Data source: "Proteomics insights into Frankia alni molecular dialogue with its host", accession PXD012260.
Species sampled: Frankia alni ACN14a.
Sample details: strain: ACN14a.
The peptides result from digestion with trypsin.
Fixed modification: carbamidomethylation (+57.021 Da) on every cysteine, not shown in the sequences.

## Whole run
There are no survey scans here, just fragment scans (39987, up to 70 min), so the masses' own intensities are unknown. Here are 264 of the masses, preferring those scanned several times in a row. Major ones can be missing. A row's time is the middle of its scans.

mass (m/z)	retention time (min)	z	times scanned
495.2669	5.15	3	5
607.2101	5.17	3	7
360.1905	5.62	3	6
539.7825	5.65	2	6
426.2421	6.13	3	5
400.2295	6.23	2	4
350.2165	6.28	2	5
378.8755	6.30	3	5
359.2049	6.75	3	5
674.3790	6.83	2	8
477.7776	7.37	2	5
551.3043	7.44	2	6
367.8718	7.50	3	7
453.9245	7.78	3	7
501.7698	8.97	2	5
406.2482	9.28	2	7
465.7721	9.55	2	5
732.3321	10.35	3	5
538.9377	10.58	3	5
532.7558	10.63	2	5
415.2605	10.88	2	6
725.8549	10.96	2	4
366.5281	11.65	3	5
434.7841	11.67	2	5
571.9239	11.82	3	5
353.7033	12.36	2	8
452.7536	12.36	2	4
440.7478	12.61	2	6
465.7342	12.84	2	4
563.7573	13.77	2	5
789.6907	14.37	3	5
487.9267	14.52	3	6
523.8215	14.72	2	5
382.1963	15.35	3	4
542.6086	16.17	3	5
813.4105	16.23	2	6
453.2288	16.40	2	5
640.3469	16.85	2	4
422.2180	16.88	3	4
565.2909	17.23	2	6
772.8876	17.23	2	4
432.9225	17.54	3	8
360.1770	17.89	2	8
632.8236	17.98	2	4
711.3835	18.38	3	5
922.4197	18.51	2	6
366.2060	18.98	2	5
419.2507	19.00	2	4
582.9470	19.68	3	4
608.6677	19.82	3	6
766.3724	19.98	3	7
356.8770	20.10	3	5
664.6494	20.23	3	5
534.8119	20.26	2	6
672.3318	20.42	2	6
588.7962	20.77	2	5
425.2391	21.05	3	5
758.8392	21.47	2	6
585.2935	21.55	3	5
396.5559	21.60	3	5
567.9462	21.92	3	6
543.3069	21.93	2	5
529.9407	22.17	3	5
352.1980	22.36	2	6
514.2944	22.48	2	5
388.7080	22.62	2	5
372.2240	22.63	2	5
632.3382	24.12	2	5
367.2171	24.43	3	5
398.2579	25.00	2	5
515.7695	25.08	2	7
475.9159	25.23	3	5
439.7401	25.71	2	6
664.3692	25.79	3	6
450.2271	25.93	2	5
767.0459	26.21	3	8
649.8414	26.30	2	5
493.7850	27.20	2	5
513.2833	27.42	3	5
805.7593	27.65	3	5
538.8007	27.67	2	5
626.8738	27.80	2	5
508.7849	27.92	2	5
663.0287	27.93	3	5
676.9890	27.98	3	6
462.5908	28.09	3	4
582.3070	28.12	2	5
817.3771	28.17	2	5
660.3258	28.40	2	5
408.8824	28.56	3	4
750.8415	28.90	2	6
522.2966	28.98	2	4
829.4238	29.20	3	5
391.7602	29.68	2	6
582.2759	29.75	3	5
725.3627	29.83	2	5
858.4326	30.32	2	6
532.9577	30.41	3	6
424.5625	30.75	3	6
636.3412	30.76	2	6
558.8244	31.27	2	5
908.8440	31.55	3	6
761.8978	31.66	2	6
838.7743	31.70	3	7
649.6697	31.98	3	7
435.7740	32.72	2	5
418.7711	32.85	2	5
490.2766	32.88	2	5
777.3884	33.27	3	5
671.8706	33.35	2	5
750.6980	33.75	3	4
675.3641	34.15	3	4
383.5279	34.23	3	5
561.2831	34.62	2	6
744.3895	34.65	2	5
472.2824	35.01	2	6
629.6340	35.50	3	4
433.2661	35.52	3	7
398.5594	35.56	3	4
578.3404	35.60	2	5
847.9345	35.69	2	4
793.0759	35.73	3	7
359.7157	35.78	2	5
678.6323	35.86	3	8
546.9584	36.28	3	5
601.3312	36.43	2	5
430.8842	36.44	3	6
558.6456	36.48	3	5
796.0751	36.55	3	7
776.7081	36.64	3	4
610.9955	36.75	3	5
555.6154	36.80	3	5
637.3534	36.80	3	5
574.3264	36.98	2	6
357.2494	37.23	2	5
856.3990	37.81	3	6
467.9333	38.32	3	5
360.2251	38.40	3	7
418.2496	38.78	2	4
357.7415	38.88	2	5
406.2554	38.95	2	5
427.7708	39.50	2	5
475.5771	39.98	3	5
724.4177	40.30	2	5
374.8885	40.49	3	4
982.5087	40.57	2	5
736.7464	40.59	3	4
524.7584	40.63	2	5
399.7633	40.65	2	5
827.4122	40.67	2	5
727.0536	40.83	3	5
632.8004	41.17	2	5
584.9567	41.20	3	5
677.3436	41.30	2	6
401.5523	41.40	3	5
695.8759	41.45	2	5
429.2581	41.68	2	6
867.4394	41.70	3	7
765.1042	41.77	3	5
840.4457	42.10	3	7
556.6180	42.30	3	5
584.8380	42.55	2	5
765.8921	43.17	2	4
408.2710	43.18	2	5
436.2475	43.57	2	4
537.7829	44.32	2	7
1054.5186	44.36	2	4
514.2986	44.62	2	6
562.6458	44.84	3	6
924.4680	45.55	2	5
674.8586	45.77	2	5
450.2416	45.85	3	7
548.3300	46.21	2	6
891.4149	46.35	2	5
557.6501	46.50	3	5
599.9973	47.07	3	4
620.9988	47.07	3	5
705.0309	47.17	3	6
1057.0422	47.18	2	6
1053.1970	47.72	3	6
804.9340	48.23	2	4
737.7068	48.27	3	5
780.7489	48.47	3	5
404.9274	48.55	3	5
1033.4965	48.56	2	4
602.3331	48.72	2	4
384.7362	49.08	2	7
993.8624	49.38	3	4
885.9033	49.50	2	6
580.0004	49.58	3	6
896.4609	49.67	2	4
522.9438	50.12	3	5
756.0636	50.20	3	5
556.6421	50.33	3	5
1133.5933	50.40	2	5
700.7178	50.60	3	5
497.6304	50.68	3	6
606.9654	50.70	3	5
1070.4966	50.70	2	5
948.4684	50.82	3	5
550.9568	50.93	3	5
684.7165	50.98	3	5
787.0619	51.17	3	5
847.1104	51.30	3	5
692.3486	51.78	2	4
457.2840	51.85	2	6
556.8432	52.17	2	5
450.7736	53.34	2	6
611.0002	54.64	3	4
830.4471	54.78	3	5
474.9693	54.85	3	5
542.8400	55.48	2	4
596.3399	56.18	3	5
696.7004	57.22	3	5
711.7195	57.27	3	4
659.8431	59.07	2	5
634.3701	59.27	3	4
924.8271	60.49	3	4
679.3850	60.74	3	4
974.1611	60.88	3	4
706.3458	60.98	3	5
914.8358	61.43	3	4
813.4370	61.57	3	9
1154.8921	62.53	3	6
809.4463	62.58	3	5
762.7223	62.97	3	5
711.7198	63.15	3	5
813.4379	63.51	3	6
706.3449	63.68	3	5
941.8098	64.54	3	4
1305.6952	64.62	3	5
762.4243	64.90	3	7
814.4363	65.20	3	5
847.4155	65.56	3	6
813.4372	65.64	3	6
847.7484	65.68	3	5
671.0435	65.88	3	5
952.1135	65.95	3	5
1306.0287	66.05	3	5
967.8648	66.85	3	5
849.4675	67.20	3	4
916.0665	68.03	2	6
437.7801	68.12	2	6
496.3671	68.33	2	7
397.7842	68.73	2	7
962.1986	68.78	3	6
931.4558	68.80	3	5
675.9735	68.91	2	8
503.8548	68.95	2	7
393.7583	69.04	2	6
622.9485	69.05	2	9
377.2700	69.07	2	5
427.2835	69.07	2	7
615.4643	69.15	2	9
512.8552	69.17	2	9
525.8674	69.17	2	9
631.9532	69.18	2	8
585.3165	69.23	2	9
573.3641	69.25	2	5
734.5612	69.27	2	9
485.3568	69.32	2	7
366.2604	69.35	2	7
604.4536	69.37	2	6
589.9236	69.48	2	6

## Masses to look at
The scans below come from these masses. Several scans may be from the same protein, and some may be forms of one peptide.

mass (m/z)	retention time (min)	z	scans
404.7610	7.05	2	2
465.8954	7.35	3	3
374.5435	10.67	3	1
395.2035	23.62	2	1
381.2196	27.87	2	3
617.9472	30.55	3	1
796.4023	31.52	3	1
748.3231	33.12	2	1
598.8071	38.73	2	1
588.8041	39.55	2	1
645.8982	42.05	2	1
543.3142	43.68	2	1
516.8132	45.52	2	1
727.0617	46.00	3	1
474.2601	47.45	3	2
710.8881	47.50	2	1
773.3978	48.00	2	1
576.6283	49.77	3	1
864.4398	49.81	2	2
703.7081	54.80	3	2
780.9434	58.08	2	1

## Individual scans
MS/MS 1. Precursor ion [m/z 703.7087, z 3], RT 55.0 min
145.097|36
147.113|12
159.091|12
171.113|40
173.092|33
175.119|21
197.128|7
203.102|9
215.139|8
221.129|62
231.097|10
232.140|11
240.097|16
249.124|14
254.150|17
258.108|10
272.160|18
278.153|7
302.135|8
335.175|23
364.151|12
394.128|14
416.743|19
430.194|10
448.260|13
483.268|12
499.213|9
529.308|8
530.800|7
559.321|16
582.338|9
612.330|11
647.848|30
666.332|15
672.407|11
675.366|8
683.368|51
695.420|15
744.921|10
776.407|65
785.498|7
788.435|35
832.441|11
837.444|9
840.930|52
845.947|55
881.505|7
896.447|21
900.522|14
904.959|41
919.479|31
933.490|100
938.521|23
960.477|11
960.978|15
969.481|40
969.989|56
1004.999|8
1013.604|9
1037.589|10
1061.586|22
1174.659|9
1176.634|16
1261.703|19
Best match: GITFDSGGLSLKPAVSMIGMK (firm, 99%)
Source protein: Probable cytosol aminopeptidase (pepA, Q0RCV5)
What each peak is:
ion	m/z
y9	933.490
y17++	845.947
b2	171.113
y16++	788.435
y18++	919.479
y3	335.175
y10	1061.586
y12	1261.703
b3	272.160
b3-H2O	254.150
b12	1176.634
y6	666.332
y4	448.260
y1	147.113
int TFD	364.151
y15++	744.921
y17-NH3++	837.444
y11	1174.659
y2	278.153

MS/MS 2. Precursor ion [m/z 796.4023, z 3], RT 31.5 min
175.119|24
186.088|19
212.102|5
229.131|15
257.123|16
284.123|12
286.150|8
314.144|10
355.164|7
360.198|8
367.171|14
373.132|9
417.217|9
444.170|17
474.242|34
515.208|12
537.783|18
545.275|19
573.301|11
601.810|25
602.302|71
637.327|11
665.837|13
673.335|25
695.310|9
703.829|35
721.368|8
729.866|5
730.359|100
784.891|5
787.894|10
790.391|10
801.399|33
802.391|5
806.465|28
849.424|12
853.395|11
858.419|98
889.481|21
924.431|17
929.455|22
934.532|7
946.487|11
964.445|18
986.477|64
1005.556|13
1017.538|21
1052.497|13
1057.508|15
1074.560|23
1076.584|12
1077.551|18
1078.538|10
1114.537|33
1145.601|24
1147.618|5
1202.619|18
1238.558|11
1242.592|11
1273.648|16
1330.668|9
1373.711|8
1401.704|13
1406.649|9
Best match: LVRIEYDGAGAGAGAGAGAGAGAGGGGAR (firm, 99%)
Source protein: Probable cytosol aminopeptidase (pepA, Q0RCV5)
What each peak is:
ion	m/z
y10	730.359
y12	858.419
y8	602.302
y14	986.477
y6	474.242
y11	801.399
y16	1114.537
y9	673.335
b12++	601.810
b11	1145.601
y1	175.119
b10	1074.560
y13	929.455
b9	1017.538
b7	889.481
y7	545.275
int GAG	186.088
b12	1202.619
b10++	537.783
b13	1273.648
int GAGA	257.123
y2-NH3	229.131
y15	1057.508
b15	1401.704
b14++	665.837
b20-NH3++	849.424
b11++	573.301
b13++	637.327
y18	1242.592
b8	946.487
prec-H2O+++	790.391
b14	1330.668
y5	417.217
a15	1373.711
y3-NH3	286.150
y4	360.198
b16-NH3++	721.368
b16++	729.866
b18-H2O++	784.891
Likely co-fragmented peptide: SVPADAQACGNTFVR, charge 2, m/z 796.88; its peaks: y7 853.395, y8 924.431, y9 1052.497, y11 1238.558, y13 1406.649

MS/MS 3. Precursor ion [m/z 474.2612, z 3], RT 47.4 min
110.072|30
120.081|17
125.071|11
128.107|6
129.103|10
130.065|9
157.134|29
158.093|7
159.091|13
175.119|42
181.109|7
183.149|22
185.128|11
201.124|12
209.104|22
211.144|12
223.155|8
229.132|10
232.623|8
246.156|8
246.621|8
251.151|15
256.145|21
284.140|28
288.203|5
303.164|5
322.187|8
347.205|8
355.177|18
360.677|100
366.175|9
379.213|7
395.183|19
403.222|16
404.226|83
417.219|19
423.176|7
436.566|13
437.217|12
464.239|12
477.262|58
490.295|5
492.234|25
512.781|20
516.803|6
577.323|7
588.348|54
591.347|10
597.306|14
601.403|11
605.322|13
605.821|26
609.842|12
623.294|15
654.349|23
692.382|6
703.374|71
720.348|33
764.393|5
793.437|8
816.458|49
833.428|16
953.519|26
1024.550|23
Best match: LPWAHLDIAGTAR (firm, 99%)
Source protein: Probable cytosol aminopeptidase (pepA, Q0RCV5)
What each peak is:
ion	m/z
y4	404.226
y7	703.374
y9++	477.262
y6	588.348
y8	816.458
y1	175.119
int PWAHLD	720.348
imm(H)	110.072
int IA-CO	157.134
int PW	284.140
y11++	605.821
y9	953.519
int PWAH	492.234
y10	1024.550
y12++	654.349
a2	183.149
int AH	209.104
int PW-CO	256.145
y10++	512.781
b7++	417.219
int WAH	395.183
int PWA	355.177
b7	833.428
int HL	251.151
y11-NH3++	597.306
imm(W)	159.091
y12+++	436.566
b5	605.322
b2	211.144
int AHLD	437.217
int IA	185.128
y2-NH3	229.132
int HLD	366.175
y3	347.205
int HL-CO	223.155
y2	246.156
int AHL	322.187
a5	577.323
int AH-CO	181.109
y1-NH3	158.093
b3-H2O	379.213
b5++	303.164

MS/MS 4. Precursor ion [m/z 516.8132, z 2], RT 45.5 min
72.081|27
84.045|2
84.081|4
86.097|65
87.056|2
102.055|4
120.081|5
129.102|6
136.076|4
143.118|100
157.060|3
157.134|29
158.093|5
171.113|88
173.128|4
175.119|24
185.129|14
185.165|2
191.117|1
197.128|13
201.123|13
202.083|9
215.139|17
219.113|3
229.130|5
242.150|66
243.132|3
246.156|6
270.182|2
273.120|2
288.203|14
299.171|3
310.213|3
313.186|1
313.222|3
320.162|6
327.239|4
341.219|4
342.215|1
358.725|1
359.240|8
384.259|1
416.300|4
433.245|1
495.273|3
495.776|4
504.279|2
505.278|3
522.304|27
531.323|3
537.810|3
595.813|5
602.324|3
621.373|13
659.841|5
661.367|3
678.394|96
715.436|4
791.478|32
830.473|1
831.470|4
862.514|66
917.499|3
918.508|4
Best match: AVALGVYIAR (firm, 99%)
Source protein: Probable cytosol aminopeptidase (pepA, Q0RCV5)
What each peak is:
ion	m/z
a2	143.118
y6	678.394
b2	171.113
b3	242.150
y8	862.514
imm(L/I)	86.097
y7	791.478
int AL-CO	157.134
y4	522.304
imm(V)	72.081
y1	175.119
int AL	185.129
y5	621.373
y3	359.240
int GVY	320.162
y2	246.156
y1-NH3	158.093
y2-NH3	229.130
imm(Y)	136.076
int VALG	341.219
y6-NH3	661.367
y4-NH3	505.278
int LGV	270.182
y3-NH3	342.215
int LGVY	433.245

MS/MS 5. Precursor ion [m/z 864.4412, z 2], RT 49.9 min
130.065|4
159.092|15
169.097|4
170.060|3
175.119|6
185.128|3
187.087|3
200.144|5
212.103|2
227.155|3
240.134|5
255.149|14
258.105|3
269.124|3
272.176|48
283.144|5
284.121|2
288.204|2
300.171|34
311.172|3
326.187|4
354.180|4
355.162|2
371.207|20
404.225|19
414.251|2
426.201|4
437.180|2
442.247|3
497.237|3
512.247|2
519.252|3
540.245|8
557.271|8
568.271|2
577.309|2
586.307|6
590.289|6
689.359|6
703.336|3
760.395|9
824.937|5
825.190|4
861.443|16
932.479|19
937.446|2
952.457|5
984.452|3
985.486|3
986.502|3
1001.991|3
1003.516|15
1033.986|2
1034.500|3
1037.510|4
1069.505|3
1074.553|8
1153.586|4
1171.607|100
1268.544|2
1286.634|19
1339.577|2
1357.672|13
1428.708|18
Best match: WLAADPAAATAVADASAR (firm, 99%)
Source protein: Probable cytosol aminopeptidase (pepA, Q0RCV5)
What each peak is:
ion	m/z
y13	1171.607
a2	272.176
b2	300.171
b3	371.207
y14	1286.634
y10	932.479
y4	404.225
y16	1428.708
y9	861.443
imm(W)	159.092
y11	1003.516
y15	1357.672
y8	760.395
b5	557.271
y12	1074.553
y7	689.359
y6	590.289
y13++	586.307
y1	175.119
int PAA	240.134
y13-H2O	1153.586
int PA	169.097
y5	519.252
int LA	185.128
int PAAA	311.172
b4	442.247
int AADP	355.162
a4	414.251
int ADP	284.121

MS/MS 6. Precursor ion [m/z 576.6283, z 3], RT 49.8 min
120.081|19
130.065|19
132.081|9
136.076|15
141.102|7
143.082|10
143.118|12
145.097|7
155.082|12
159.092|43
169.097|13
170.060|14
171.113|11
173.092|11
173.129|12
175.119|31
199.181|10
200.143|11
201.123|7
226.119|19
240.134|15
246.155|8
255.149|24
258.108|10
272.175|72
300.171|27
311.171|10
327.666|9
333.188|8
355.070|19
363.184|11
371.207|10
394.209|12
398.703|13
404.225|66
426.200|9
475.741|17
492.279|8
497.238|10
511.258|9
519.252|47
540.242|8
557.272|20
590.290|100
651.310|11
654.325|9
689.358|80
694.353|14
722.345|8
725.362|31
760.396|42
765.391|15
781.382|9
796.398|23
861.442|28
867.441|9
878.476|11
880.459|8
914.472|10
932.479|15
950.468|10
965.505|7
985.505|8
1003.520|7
The same neutral mass as scan 5, at another charge and at about the same time. Shared peaks include that scan's y4, y5, y6, y7, y8, y9, y10 and y11.
Best match: WLAADPAAATAVADASAR (firm, 99%)
Source protein: Probable cytosol aminopeptidase (pepA, Q0RCV5)
What each peak is:
ion	m/z
y6	590.290
y7	689.358
a2	272.175
y4	404.225
y5	519.252
imm(W)	159.092
y8	760.396
b7	725.362
y1	175.119
y9	861.442
b2	300.171
b8	796.398
b5	557.272
y10	932.479
int PAA	240.134
int PA	169.097
int AV-CO	143.118
int AT-H2O	155.082
int AT	173.092
int AV	171.113
b3	371.207
int AAD	258.108
y10-H2O	914.472
int AA	143.082
b10-H2O	950.468
int PAAA	311.171
b9	867.441
b6	654.325
y3	333.188
y2	246.155
y11-H2O	985.505
int PA-CO	141.102
int AT-CO	145.097
y11	1003.520

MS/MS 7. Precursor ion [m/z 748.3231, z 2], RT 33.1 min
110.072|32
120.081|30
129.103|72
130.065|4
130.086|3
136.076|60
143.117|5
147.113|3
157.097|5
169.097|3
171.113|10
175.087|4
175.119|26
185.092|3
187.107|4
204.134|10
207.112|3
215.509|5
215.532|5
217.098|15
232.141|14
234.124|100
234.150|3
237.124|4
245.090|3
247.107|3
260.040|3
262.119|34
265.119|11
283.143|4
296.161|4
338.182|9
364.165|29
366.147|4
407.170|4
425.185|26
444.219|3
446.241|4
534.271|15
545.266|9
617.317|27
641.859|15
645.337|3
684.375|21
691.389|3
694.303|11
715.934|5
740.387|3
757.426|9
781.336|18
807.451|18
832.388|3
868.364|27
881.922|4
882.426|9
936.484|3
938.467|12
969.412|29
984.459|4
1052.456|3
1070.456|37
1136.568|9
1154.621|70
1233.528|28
Best match: NFYTTSSCGLCGK with an M+1 precursor (firm, 99%)
Source protein: Sulfur carrier protein FdhD (fdhD, Q0RN01)
What each peak is:
ion	m/z
a2	234.124
y1-H2O	129.103
imm(Y)	136.076
y10	1070.456
b2	262.119
imm(F)	120.081
y3	364.165
y9	969.412
y11	1233.528
y8	868.364
b3	425.185
y7	781.336
y5	534.271
int YT	265.119
y6	694.303
y2	204.134
int GL	171.113
int GL-CO	143.117
y2-NH3	187.107
b3-H2O	407.170
int YT-CO	237.124
y1	147.113
y1-NH3	130.086
y10-H2O	1052.456
b2-NH3	245.090
int YT-H2O	247.107

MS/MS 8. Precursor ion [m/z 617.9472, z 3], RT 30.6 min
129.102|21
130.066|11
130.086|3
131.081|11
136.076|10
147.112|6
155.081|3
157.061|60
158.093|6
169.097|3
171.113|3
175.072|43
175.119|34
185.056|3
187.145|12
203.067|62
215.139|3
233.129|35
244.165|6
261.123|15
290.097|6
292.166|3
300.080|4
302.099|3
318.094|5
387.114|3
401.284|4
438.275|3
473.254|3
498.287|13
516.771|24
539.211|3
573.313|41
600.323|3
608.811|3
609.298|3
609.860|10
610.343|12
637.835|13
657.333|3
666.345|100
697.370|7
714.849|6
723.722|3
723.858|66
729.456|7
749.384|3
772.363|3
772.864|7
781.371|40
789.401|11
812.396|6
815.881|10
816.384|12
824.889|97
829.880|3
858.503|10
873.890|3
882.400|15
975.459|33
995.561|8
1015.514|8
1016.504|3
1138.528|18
Best match: SDSDDGEISRGGTGWGVR with an M+1 precursor (firm, 99%)
Source protein: Probable cytosol aminopeptidase (pepA, Q0RCV5)
What each peak is:
ion	m/z
y13++	666.345
y16++	824.889
y14++	723.858
b2	203.067
a2	175.072
y11++	573.313
y15++	781.371
y1	175.119
y10++	516.771
y17++	882.400
y12++	637.835
y16-H2O++ iso1	816.384
y8	789.401
y16-H2O++	815.881
y10-NH3	1015.514
y15-NH3++	772.864
b3	290.097
y14-H2O++	714.849
y1-NH3	158.093
int DSD	318.094
int DSD-H2O	300.080
y13-H2O++	657.333
b2-H2O	185.056
y17-NH3++	873.890
y9++	473.254
int DGE	302.099
b4-H2O	387.114

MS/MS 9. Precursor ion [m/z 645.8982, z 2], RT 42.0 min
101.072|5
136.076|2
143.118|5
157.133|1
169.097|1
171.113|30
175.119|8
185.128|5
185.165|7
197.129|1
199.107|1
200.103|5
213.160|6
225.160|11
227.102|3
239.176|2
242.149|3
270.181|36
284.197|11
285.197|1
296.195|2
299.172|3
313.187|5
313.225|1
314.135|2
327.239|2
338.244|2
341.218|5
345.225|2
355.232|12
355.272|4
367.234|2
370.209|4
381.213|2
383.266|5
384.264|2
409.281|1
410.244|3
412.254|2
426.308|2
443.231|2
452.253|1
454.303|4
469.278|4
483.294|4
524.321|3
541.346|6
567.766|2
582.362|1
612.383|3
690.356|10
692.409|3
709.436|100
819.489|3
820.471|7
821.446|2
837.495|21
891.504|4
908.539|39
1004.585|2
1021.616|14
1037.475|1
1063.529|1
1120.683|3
Best match: VAVIAQPAPVGLR (firm, 99%)
Source protein: Probable cytosol aminopeptidase (pepA, Q0RCV5)
What each peak is:
ion	m/z
y7	709.436
y9	908.539
b3	270.181
b2	171.113
y8	837.495
y10	1021.616
int AVIA	355.232
int AVI	284.197
y1	175.119
int VI-CO	185.165
y8-NH3	820.471
y5	541.346
int VI	213.160
b4	383.266
a2	143.118
int IAQ	313.187
int IA	185.128
int AQ	200.103
imm(Q)	101.072
b5	454.303
y9-NH3	891.504
a4	355.272
y7-NH3	692.409
y5-NH3	524.321
y6	612.383
y11	1120.683
y3	345.225
int PVGL	367.234
int VIAQ	412.254
a5	426.308
y10-NH3	1004.585
int IA-CO	157.133
int PV	197.129
b6	582.362
int PA	169.097

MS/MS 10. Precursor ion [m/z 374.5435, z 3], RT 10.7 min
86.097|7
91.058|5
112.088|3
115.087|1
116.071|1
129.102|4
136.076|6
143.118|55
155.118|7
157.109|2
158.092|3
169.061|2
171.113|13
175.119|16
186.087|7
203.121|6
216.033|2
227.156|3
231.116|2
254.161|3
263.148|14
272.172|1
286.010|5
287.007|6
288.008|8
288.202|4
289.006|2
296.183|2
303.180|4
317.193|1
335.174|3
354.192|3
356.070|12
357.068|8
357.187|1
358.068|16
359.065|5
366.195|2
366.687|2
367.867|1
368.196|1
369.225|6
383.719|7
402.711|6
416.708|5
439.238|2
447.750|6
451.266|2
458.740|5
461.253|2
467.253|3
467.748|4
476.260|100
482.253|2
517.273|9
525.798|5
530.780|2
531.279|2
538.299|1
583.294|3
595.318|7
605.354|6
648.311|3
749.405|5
Best match: AVGQGSPRPPR (firm, 99%)
Source protein: Probable cytosol aminopeptidase (pepA, Q0RCV5)
What each peak is:
ion	m/z
y9++	476.260
a2	143.118
y1	175.119
b2	171.113
int GQ	186.087
y7++	383.719
y8++	447.750
y3	369.225
y5-NH3	605.354
y10++	525.798
y7-NH3	749.405
y9-NH3++	467.748
y5-NH3++	303.180
y9-H2O++	467.253
imm(R-NH3)	112.088
y1-NH3	158.092
y2-H2O	254.161
y1-H2O	157.109
y8-NH3++	439.238
b8-H2O++	368.196
y2	272.172

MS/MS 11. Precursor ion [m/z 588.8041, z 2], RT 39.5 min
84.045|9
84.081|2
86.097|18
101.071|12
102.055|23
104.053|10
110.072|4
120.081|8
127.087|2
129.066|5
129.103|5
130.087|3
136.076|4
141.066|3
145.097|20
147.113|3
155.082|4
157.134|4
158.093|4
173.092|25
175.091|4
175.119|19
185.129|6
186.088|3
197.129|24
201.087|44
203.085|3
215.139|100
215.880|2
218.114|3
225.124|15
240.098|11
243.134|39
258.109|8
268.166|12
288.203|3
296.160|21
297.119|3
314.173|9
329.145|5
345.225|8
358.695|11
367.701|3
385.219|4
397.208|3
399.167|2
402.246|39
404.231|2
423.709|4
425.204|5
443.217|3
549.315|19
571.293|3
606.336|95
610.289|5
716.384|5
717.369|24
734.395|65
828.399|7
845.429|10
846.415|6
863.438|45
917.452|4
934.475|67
Best match: ELAEQGFGGLR (firm, 99%)
Source protein: Probable cytosol aminopeptidase (pepA, Q0RCV5)
What each peak is:
ion	m/z
a2	215.139
y6	606.336
y9	934.475
y7	734.395
y8	863.438
int AE	201.087
y4	402.246
b2	243.134
int AE-CO	173.092
y7-NH3	717.369
a1	102.055
b3-H2O	296.160
y1	175.119
y5	549.315
imm(L/I)	86.097
b2-H2O	225.124
imm(Q)	101.071
int EQ-H2O	240.098
y8-H2O	845.429
b3	314.173
imm(E-H2O)	84.045
y3	345.225
imm(F)	120.081
int EQ	258.109
int LA	185.129
y8-NH3	846.415
b4-H2O	425.204
int AEQ	329.145
b6-H2O	610.289
y9-NH3	917.452
y4-NH3	385.219
y1-NH3	158.093
int LA-CO	157.134
y8-NH3++	423.709
y7++	367.701
b4	443.217
y2	288.203
int QG	186.088

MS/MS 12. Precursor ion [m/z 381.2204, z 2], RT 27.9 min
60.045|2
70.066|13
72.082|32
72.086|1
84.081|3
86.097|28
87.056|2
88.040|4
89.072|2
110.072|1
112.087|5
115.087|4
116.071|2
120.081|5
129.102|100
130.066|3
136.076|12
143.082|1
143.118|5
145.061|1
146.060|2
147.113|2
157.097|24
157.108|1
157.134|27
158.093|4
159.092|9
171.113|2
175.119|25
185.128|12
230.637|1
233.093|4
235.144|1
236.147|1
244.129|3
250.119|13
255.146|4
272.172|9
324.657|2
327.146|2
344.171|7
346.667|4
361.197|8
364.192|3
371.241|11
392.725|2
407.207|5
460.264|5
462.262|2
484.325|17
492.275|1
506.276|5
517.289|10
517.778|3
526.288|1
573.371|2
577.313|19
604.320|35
Best match: ALAVTMR (firm, 98%)
Source protein: Sulfur carrier protein FdhD (fdhD, Q0RN01)
What each peak is:
ion	m/z
imm(V)	72.082
imm(L/I)	86.097
a2	157.134
y1	175.119
y5	577.313
b2	185.128
imm(R-NH3)	112.087
y4	506.276
y3	407.207
y1-NH3	158.093
y1-H2O	157.108
Likely co-fragmented peptide: GVSGVWR, charge 2, m/z 380.71; its peaks: b2 157.097, b3 244.129, y2 361.197, y3 460.264, y4 517.289, y5 604.320

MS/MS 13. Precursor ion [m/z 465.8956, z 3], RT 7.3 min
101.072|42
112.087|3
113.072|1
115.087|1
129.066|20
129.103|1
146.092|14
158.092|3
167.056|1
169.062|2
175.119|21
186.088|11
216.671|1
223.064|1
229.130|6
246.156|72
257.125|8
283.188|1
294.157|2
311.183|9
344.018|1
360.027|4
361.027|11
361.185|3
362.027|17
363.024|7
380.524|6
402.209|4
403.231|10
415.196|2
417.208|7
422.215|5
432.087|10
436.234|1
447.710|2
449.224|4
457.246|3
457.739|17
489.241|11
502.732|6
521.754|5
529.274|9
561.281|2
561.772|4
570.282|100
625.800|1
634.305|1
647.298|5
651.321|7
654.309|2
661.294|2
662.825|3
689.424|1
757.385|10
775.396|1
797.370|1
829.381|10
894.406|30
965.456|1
Best match: AGQPGRPAGDGADAR (firm, 99%)
Source protein: Probable cytosol aminopeptidase (pepA, Q0RCV5)
What each peak is:
ion	m/z
y12++	570.282
y2	246.156
a2	101.072
y1	175.119
b2	129.066
y5	489.241
int GQ	186.088
y9	829.381
int PGR	311.183
b3	257.125
a3	229.130
y12+++	380.524
y11++	521.754
y12-NH3++	561.772
y3	361.185
y1-NH3	158.092
y14++	662.825
imm(R-NH3)	112.087
y7	661.294
y9++	415.196
y14-NH3++	654.309
y12-H2O++	561.281
y13-NH3++	625.800
b9-NH3	775.396
y13++	634.305

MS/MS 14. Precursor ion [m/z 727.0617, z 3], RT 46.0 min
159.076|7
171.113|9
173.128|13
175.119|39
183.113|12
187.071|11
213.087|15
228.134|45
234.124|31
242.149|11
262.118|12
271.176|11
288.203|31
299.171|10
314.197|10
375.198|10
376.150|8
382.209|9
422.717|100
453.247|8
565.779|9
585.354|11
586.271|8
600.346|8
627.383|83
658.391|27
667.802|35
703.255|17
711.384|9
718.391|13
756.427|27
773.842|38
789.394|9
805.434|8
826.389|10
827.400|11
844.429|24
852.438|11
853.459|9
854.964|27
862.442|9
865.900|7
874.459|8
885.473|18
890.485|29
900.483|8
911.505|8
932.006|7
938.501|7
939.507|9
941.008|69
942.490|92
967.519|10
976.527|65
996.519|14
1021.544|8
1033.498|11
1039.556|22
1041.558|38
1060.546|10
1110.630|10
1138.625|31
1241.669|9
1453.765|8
Best match: AGVATAVRPDTVVGEEPLEIR (firm, 99%)
Source protein: Sulfur carrier protein FdhD (fdhD, Q0RN01)
What each peak is:
ion	m/z
y8	942.490
y5	627.383
y17++	941.008
y18++	976.527
b3	228.134
y1	175.119
y9	1041.558
y2	288.203
b12	1138.625
y16++	890.485
y6	756.427
y15++	854.964
b11	1039.556
y7	885.473
int PD	213.087
y2-NH3	271.176
int GE	187.071
a12	1110.630
y5++	314.197
b4	299.171
y18-H2O++	967.519
y11	1241.669
b5-H2O	382.209
int VA	171.113
y14++	805.434
y13	1453.765
b6-H2O	453.247
b11-H2O	1021.544
y17-H2O++	932.006
int GE-CO	159.076
b10	938.501

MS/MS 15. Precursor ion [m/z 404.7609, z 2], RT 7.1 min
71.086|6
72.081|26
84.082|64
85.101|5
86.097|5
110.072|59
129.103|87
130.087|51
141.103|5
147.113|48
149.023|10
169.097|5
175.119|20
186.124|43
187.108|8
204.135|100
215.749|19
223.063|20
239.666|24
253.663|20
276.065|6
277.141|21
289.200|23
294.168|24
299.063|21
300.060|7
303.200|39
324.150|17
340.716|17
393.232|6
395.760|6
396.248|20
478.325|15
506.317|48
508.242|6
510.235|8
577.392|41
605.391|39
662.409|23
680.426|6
Best match: HRVLVGK (firm, 99%)
Source protein: Probable cytosol aminopeptidase (pepA, Q0RCV5)
What each peak is:
ion	m/z
y2	204.135
y1-H2O	129.103
imm(K-NH3)	84.082
imm(H)	110.072
y1-NH3	130.087
y1	147.113
b4	506.317
y2-H2O	186.124
a5	577.392
y3	303.200
b5	605.391
imm(V)	72.081
b2	294.168
b6	662.409
b2-NH3	277.141
b4++	253.663
prec-NH3++	396.248
a4	478.325
y2-NH3	187.108
b3	393.232
prec-H2O++	395.760
imm(L/I)	86.097

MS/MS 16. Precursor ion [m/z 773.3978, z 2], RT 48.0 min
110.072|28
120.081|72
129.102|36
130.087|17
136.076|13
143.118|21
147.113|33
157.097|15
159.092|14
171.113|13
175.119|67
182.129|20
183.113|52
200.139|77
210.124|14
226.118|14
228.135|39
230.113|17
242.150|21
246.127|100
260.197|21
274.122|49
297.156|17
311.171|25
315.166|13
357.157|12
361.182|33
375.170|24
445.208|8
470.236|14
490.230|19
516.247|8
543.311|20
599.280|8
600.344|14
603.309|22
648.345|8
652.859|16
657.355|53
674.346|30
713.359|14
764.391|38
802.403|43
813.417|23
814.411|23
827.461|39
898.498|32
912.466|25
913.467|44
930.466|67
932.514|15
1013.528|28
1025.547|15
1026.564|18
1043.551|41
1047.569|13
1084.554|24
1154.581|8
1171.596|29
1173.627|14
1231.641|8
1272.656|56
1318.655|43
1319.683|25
Best match: QVSFADAGIGGPADLK (firm, 99%)
Source protein: Thiamine pyrimidine synthase (FRAAL1422, Q0RQU3)
What each peak is:
ion	m/z
a2	200.139
imm(F)	120.081
y7	657.355
y14	1318.655
b2	228.135
y9	827.461
prec-H2O++	764.391
y1-H2O	129.102
y1	147.113
y10	898.498
y11	1013.528
y12	1084.554
y2	260.197
int AGI	242.150
y5	543.311
b3-H2O	297.156
y1-NH3	130.087
y6	600.344
int GPA	226.118
b2-H2O	210.124
b3	315.166
y13	1231.641
b4-NH3	445.208
b5-NH3	516.247

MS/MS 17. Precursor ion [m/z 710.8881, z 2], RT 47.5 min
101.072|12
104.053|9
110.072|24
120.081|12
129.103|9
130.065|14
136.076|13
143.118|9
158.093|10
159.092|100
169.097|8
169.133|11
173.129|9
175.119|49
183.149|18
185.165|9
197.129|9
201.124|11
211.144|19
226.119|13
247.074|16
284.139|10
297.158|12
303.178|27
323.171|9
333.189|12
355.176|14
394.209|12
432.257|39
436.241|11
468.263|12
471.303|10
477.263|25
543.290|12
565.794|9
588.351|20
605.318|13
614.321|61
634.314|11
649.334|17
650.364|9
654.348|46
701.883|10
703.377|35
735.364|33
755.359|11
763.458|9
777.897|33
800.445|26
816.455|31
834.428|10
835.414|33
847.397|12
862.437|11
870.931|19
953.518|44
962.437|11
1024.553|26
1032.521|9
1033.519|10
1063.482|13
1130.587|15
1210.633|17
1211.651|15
Same neutral mass as scan 3, in a different charge state and at about the same time. Recurring here: that scan's y1, y6, y7, y8, y9, y9++, y10 and y12++.
Best match: LPWAHLDIAGTAR (firm, 99%)
Source protein: Probable cytosol aminopeptidase (pepA, Q0RCV5)
What each peak is:
ion	m/z
imm(W)	159.092
y1	175.119
y12++	654.348
y9	953.518
y7	703.377
y8	816.455
y10	1024.553
y9++	477.263
imm(H)	110.072
y6	588.351
b2	211.144
a2	183.149
y11	1210.633
int PWA	355.176
b5	605.318
b4	468.263
int PW	284.139
y1-NH3	158.093
prec-H2O++	701.883

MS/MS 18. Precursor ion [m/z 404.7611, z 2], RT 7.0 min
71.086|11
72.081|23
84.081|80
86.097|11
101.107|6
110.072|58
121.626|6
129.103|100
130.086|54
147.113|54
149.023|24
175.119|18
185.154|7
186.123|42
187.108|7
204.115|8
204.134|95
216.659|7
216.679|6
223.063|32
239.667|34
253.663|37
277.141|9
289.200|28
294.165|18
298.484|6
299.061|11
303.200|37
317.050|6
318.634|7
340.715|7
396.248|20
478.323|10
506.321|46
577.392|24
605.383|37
Same precursor as scan 15 and at about the same time. Recurring here: that scan's b2, b4, b4++, b5, y1, y2 and y3.
Best match: HRVLVGK (firm, 98%)
Source protein: Probable cytosol aminopeptidase (pepA, Q0RCV5)
What each peak is:
ion	m/z
y1-H2O	129.103
y2	204.134
imm(K-NH3)	84.081
imm(H)	110.072
y1-NH3	130.086
y1	147.113
b4	506.321
y2-H2O	186.123
b5	605.383
y3	303.200
b4++	253.663
a5	577.392
imm(V)	72.081
prec-NH3++	396.248
b2	294.165
imm(L/I)	86.097
a4	478.323
b2-NH3	277.141
y2-NH3	187.108
imm(K)	101.107

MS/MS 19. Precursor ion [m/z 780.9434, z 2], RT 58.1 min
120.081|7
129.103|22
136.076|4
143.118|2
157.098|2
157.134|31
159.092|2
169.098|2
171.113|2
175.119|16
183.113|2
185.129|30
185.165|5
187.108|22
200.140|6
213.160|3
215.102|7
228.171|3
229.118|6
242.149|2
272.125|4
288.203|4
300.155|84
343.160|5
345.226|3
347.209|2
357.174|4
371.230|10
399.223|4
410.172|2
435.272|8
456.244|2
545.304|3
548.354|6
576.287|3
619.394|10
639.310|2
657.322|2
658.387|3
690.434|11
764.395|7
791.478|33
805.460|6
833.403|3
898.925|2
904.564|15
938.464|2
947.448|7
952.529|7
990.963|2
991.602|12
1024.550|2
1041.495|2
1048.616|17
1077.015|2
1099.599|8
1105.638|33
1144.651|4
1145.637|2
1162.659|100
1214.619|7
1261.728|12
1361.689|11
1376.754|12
Best match: ALDVGGGSITAALFLR (firm, 99%)
Source protein: Probable cytosol aminopeptidase (pepA, Q0RCV5)
What each peak is:
ion	m/z
y12	1162.659
b3	300.155
y7	791.478
y11	1105.638
a2	157.134
b2	185.129
int DV-CO	187.108
int VG-CO	129.103
y10	1048.616
y1	175.119
y8	904.564
y13	1261.728
y9	991.602
y14	1376.754
y6	690.434
y5	619.394
a4	371.230
y3	435.272
imm(F)	120.081
int DV	215.102
int LD	229.118
y4	548.354
y2	288.203
y12-H2O	1144.651
int DVG	272.125
b4	399.223
y12-NH3	1145.637
b8-H2O	639.310
b5	456.244
int VG	157.098
b8	657.322

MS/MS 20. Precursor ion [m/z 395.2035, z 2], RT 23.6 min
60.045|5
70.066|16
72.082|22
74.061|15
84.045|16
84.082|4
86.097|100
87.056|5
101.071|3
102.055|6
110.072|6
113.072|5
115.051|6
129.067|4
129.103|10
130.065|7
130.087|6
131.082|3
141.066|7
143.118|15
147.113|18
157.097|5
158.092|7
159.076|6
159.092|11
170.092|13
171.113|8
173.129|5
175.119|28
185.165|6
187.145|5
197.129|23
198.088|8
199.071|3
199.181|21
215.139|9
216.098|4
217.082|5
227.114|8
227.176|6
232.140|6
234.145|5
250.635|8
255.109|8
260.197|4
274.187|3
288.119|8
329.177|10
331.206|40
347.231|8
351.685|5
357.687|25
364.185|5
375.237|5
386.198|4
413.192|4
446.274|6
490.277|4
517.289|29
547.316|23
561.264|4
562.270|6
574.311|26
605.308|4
Best match: GGTGWGVR (firm, 99%)
Source protein: Probable cytosol aminopeptidase (pepA, Q0RCV5)
What each peak is:
ion	m/z
y3	331.206
y4	517.289
y1	175.119
y5	574.311
y7-H2O++	357.687
imm(V)	72.082
imm(T)	74.061
imm(W)	159.092
y6-H2O++	329.177
b3-H2O	198.088
b4-H2O	255.109
y4-NH3++	250.635
y1-NH3	158.092
b2	115.051
a2	87.056
prec-H2O++	386.198
b3	216.098
y2	274.187

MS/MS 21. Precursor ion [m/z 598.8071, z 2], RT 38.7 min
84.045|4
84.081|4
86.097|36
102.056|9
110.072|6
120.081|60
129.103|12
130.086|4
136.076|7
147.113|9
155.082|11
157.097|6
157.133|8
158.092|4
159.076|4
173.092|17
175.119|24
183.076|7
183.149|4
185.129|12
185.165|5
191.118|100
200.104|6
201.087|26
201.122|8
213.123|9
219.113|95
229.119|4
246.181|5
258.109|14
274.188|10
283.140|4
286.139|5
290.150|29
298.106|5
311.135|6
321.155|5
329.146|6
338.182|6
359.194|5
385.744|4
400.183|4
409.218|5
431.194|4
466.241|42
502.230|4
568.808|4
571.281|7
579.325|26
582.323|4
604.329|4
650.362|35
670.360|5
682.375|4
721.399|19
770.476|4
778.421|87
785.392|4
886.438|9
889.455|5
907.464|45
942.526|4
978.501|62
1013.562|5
Best match: AFAEGAALGAYR (firm, 99%)
Source protein: Probable cytosol aminopeptidase (pepA, Q0RCV5)
What each peak is:
ion	m/z
a2	191.118
b2	219.113
y8	778.421
y10	978.501
imm(F)	120.081
y9	907.464
y4	466.241
imm(L/I)	86.097
y6	650.362
b3	290.150
y5	579.325
int AE	201.087
y1	175.119
y7	721.399
int AE-CO	173.092
int AEG	258.109
int AL	185.129
imm(E)	102.056
int AL-CO	157.133
imm(Y)	136.076
int AE-H2O	183.076
int AEGA	329.146
int GAA	200.104
y2	338.182
y2-NH3	321.155
y9-H2O	889.455
y3	409.218
imm(E-H2O)	84.045
y1-NH3	158.092

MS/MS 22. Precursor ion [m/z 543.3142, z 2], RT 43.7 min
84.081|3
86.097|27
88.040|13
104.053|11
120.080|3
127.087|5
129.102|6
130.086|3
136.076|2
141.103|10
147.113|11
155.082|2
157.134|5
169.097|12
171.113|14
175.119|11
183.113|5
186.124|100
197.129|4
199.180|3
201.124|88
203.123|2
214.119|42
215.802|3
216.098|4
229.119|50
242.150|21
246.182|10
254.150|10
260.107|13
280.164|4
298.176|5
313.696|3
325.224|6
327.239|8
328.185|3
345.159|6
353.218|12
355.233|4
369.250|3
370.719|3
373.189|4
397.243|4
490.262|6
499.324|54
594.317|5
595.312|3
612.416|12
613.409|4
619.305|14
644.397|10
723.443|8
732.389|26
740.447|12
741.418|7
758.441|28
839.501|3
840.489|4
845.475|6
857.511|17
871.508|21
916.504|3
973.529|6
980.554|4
Best match: DLVNTPSLVK (firm, 99%)
Source protein: Probable cytosol aminopeptidase (pepA, Q0RCV5)
What each peak is:
ion	m/z
a2	201.124
b2	229.119
y7	758.441
imm(L/I)	86.097
y8	857.511
a1	88.040
y1	147.113
y6	644.397
y2	246.182
y7-NH3	741.418
y1-H2O	129.102
int PSL	298.176
int PSL-H2O	280.164
int PSLV	397.243
y8-NH3	840.489
y6-H2O++	313.696
y1-NH3	130.086
y7-H2O++	370.719
imm(K-NH3)	84.081
b3	328.185
y8-H2O	839.501

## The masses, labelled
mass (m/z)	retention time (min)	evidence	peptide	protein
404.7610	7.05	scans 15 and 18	HRVLVGK	pepA
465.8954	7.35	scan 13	AGQPGRPAGDGADAR	pepA
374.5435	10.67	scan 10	AVGQGSPRPPR	pepA
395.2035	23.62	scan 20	GGTGWGVR	pepA
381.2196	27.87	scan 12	ALAVTMR	fdhD
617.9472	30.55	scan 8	SDSDDGEISRGGTGWGVR with an M+1 precursor	pepA
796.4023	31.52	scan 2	LVRIEYDGAGAGAGAGAGAGAGAGGGGAR	pepA
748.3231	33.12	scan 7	NFYTTSSCGLCGK with an M+1 precursor	fdhD
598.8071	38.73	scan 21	AFAEGAALGAYR	pepA
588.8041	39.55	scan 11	ELAEQGFGGLR	pepA
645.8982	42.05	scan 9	VAVIAQPAPVGLR	pepA
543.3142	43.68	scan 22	DLVNTPSLVK	pepA
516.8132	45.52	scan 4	AVALGVYIAR	pepA
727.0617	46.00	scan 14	AGVATAVRPDTVVGEEPLEIR	fdhD
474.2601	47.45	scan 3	LPWAHLDIAGTAR	pepA
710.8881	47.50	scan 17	LPWAHLDIAGTAR	pepA
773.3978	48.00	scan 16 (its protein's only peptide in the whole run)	QVSFADAGIGGPADLK	Thiamine pyrimidine synthase (Q0RQU3) (rests on one peptide)
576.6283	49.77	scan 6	WLAADPAAATAVADASAR	pepA
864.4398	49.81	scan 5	WLAADPAAATAVADASAR	pepA
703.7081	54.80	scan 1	GITFDSGGLSLKPAVSMIGMK	pepA
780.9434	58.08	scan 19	ALDVGGGSITAALFLR	pepA

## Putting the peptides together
- Scans 1, 2, 3, 4, 5, 6, 8, 9, 10, 11, 13, 15, 17, 18, 19, 20, 21 and 22: 15 peptides of Probable cytosol aminopeptidase (pepA, Q0RCV5). These scans cover residues 131-155, 163-177, 267-286, 313-391, 544-559, 565-595 and 600-617 of its 619 residues.
- Scans 7, 12 and 14: 3 peptides of Sulfur carrier protein FdhD (fdhD, Q0RN01). These scans cover residues 6-26, 31-37 and 134-146 of its 301 residues.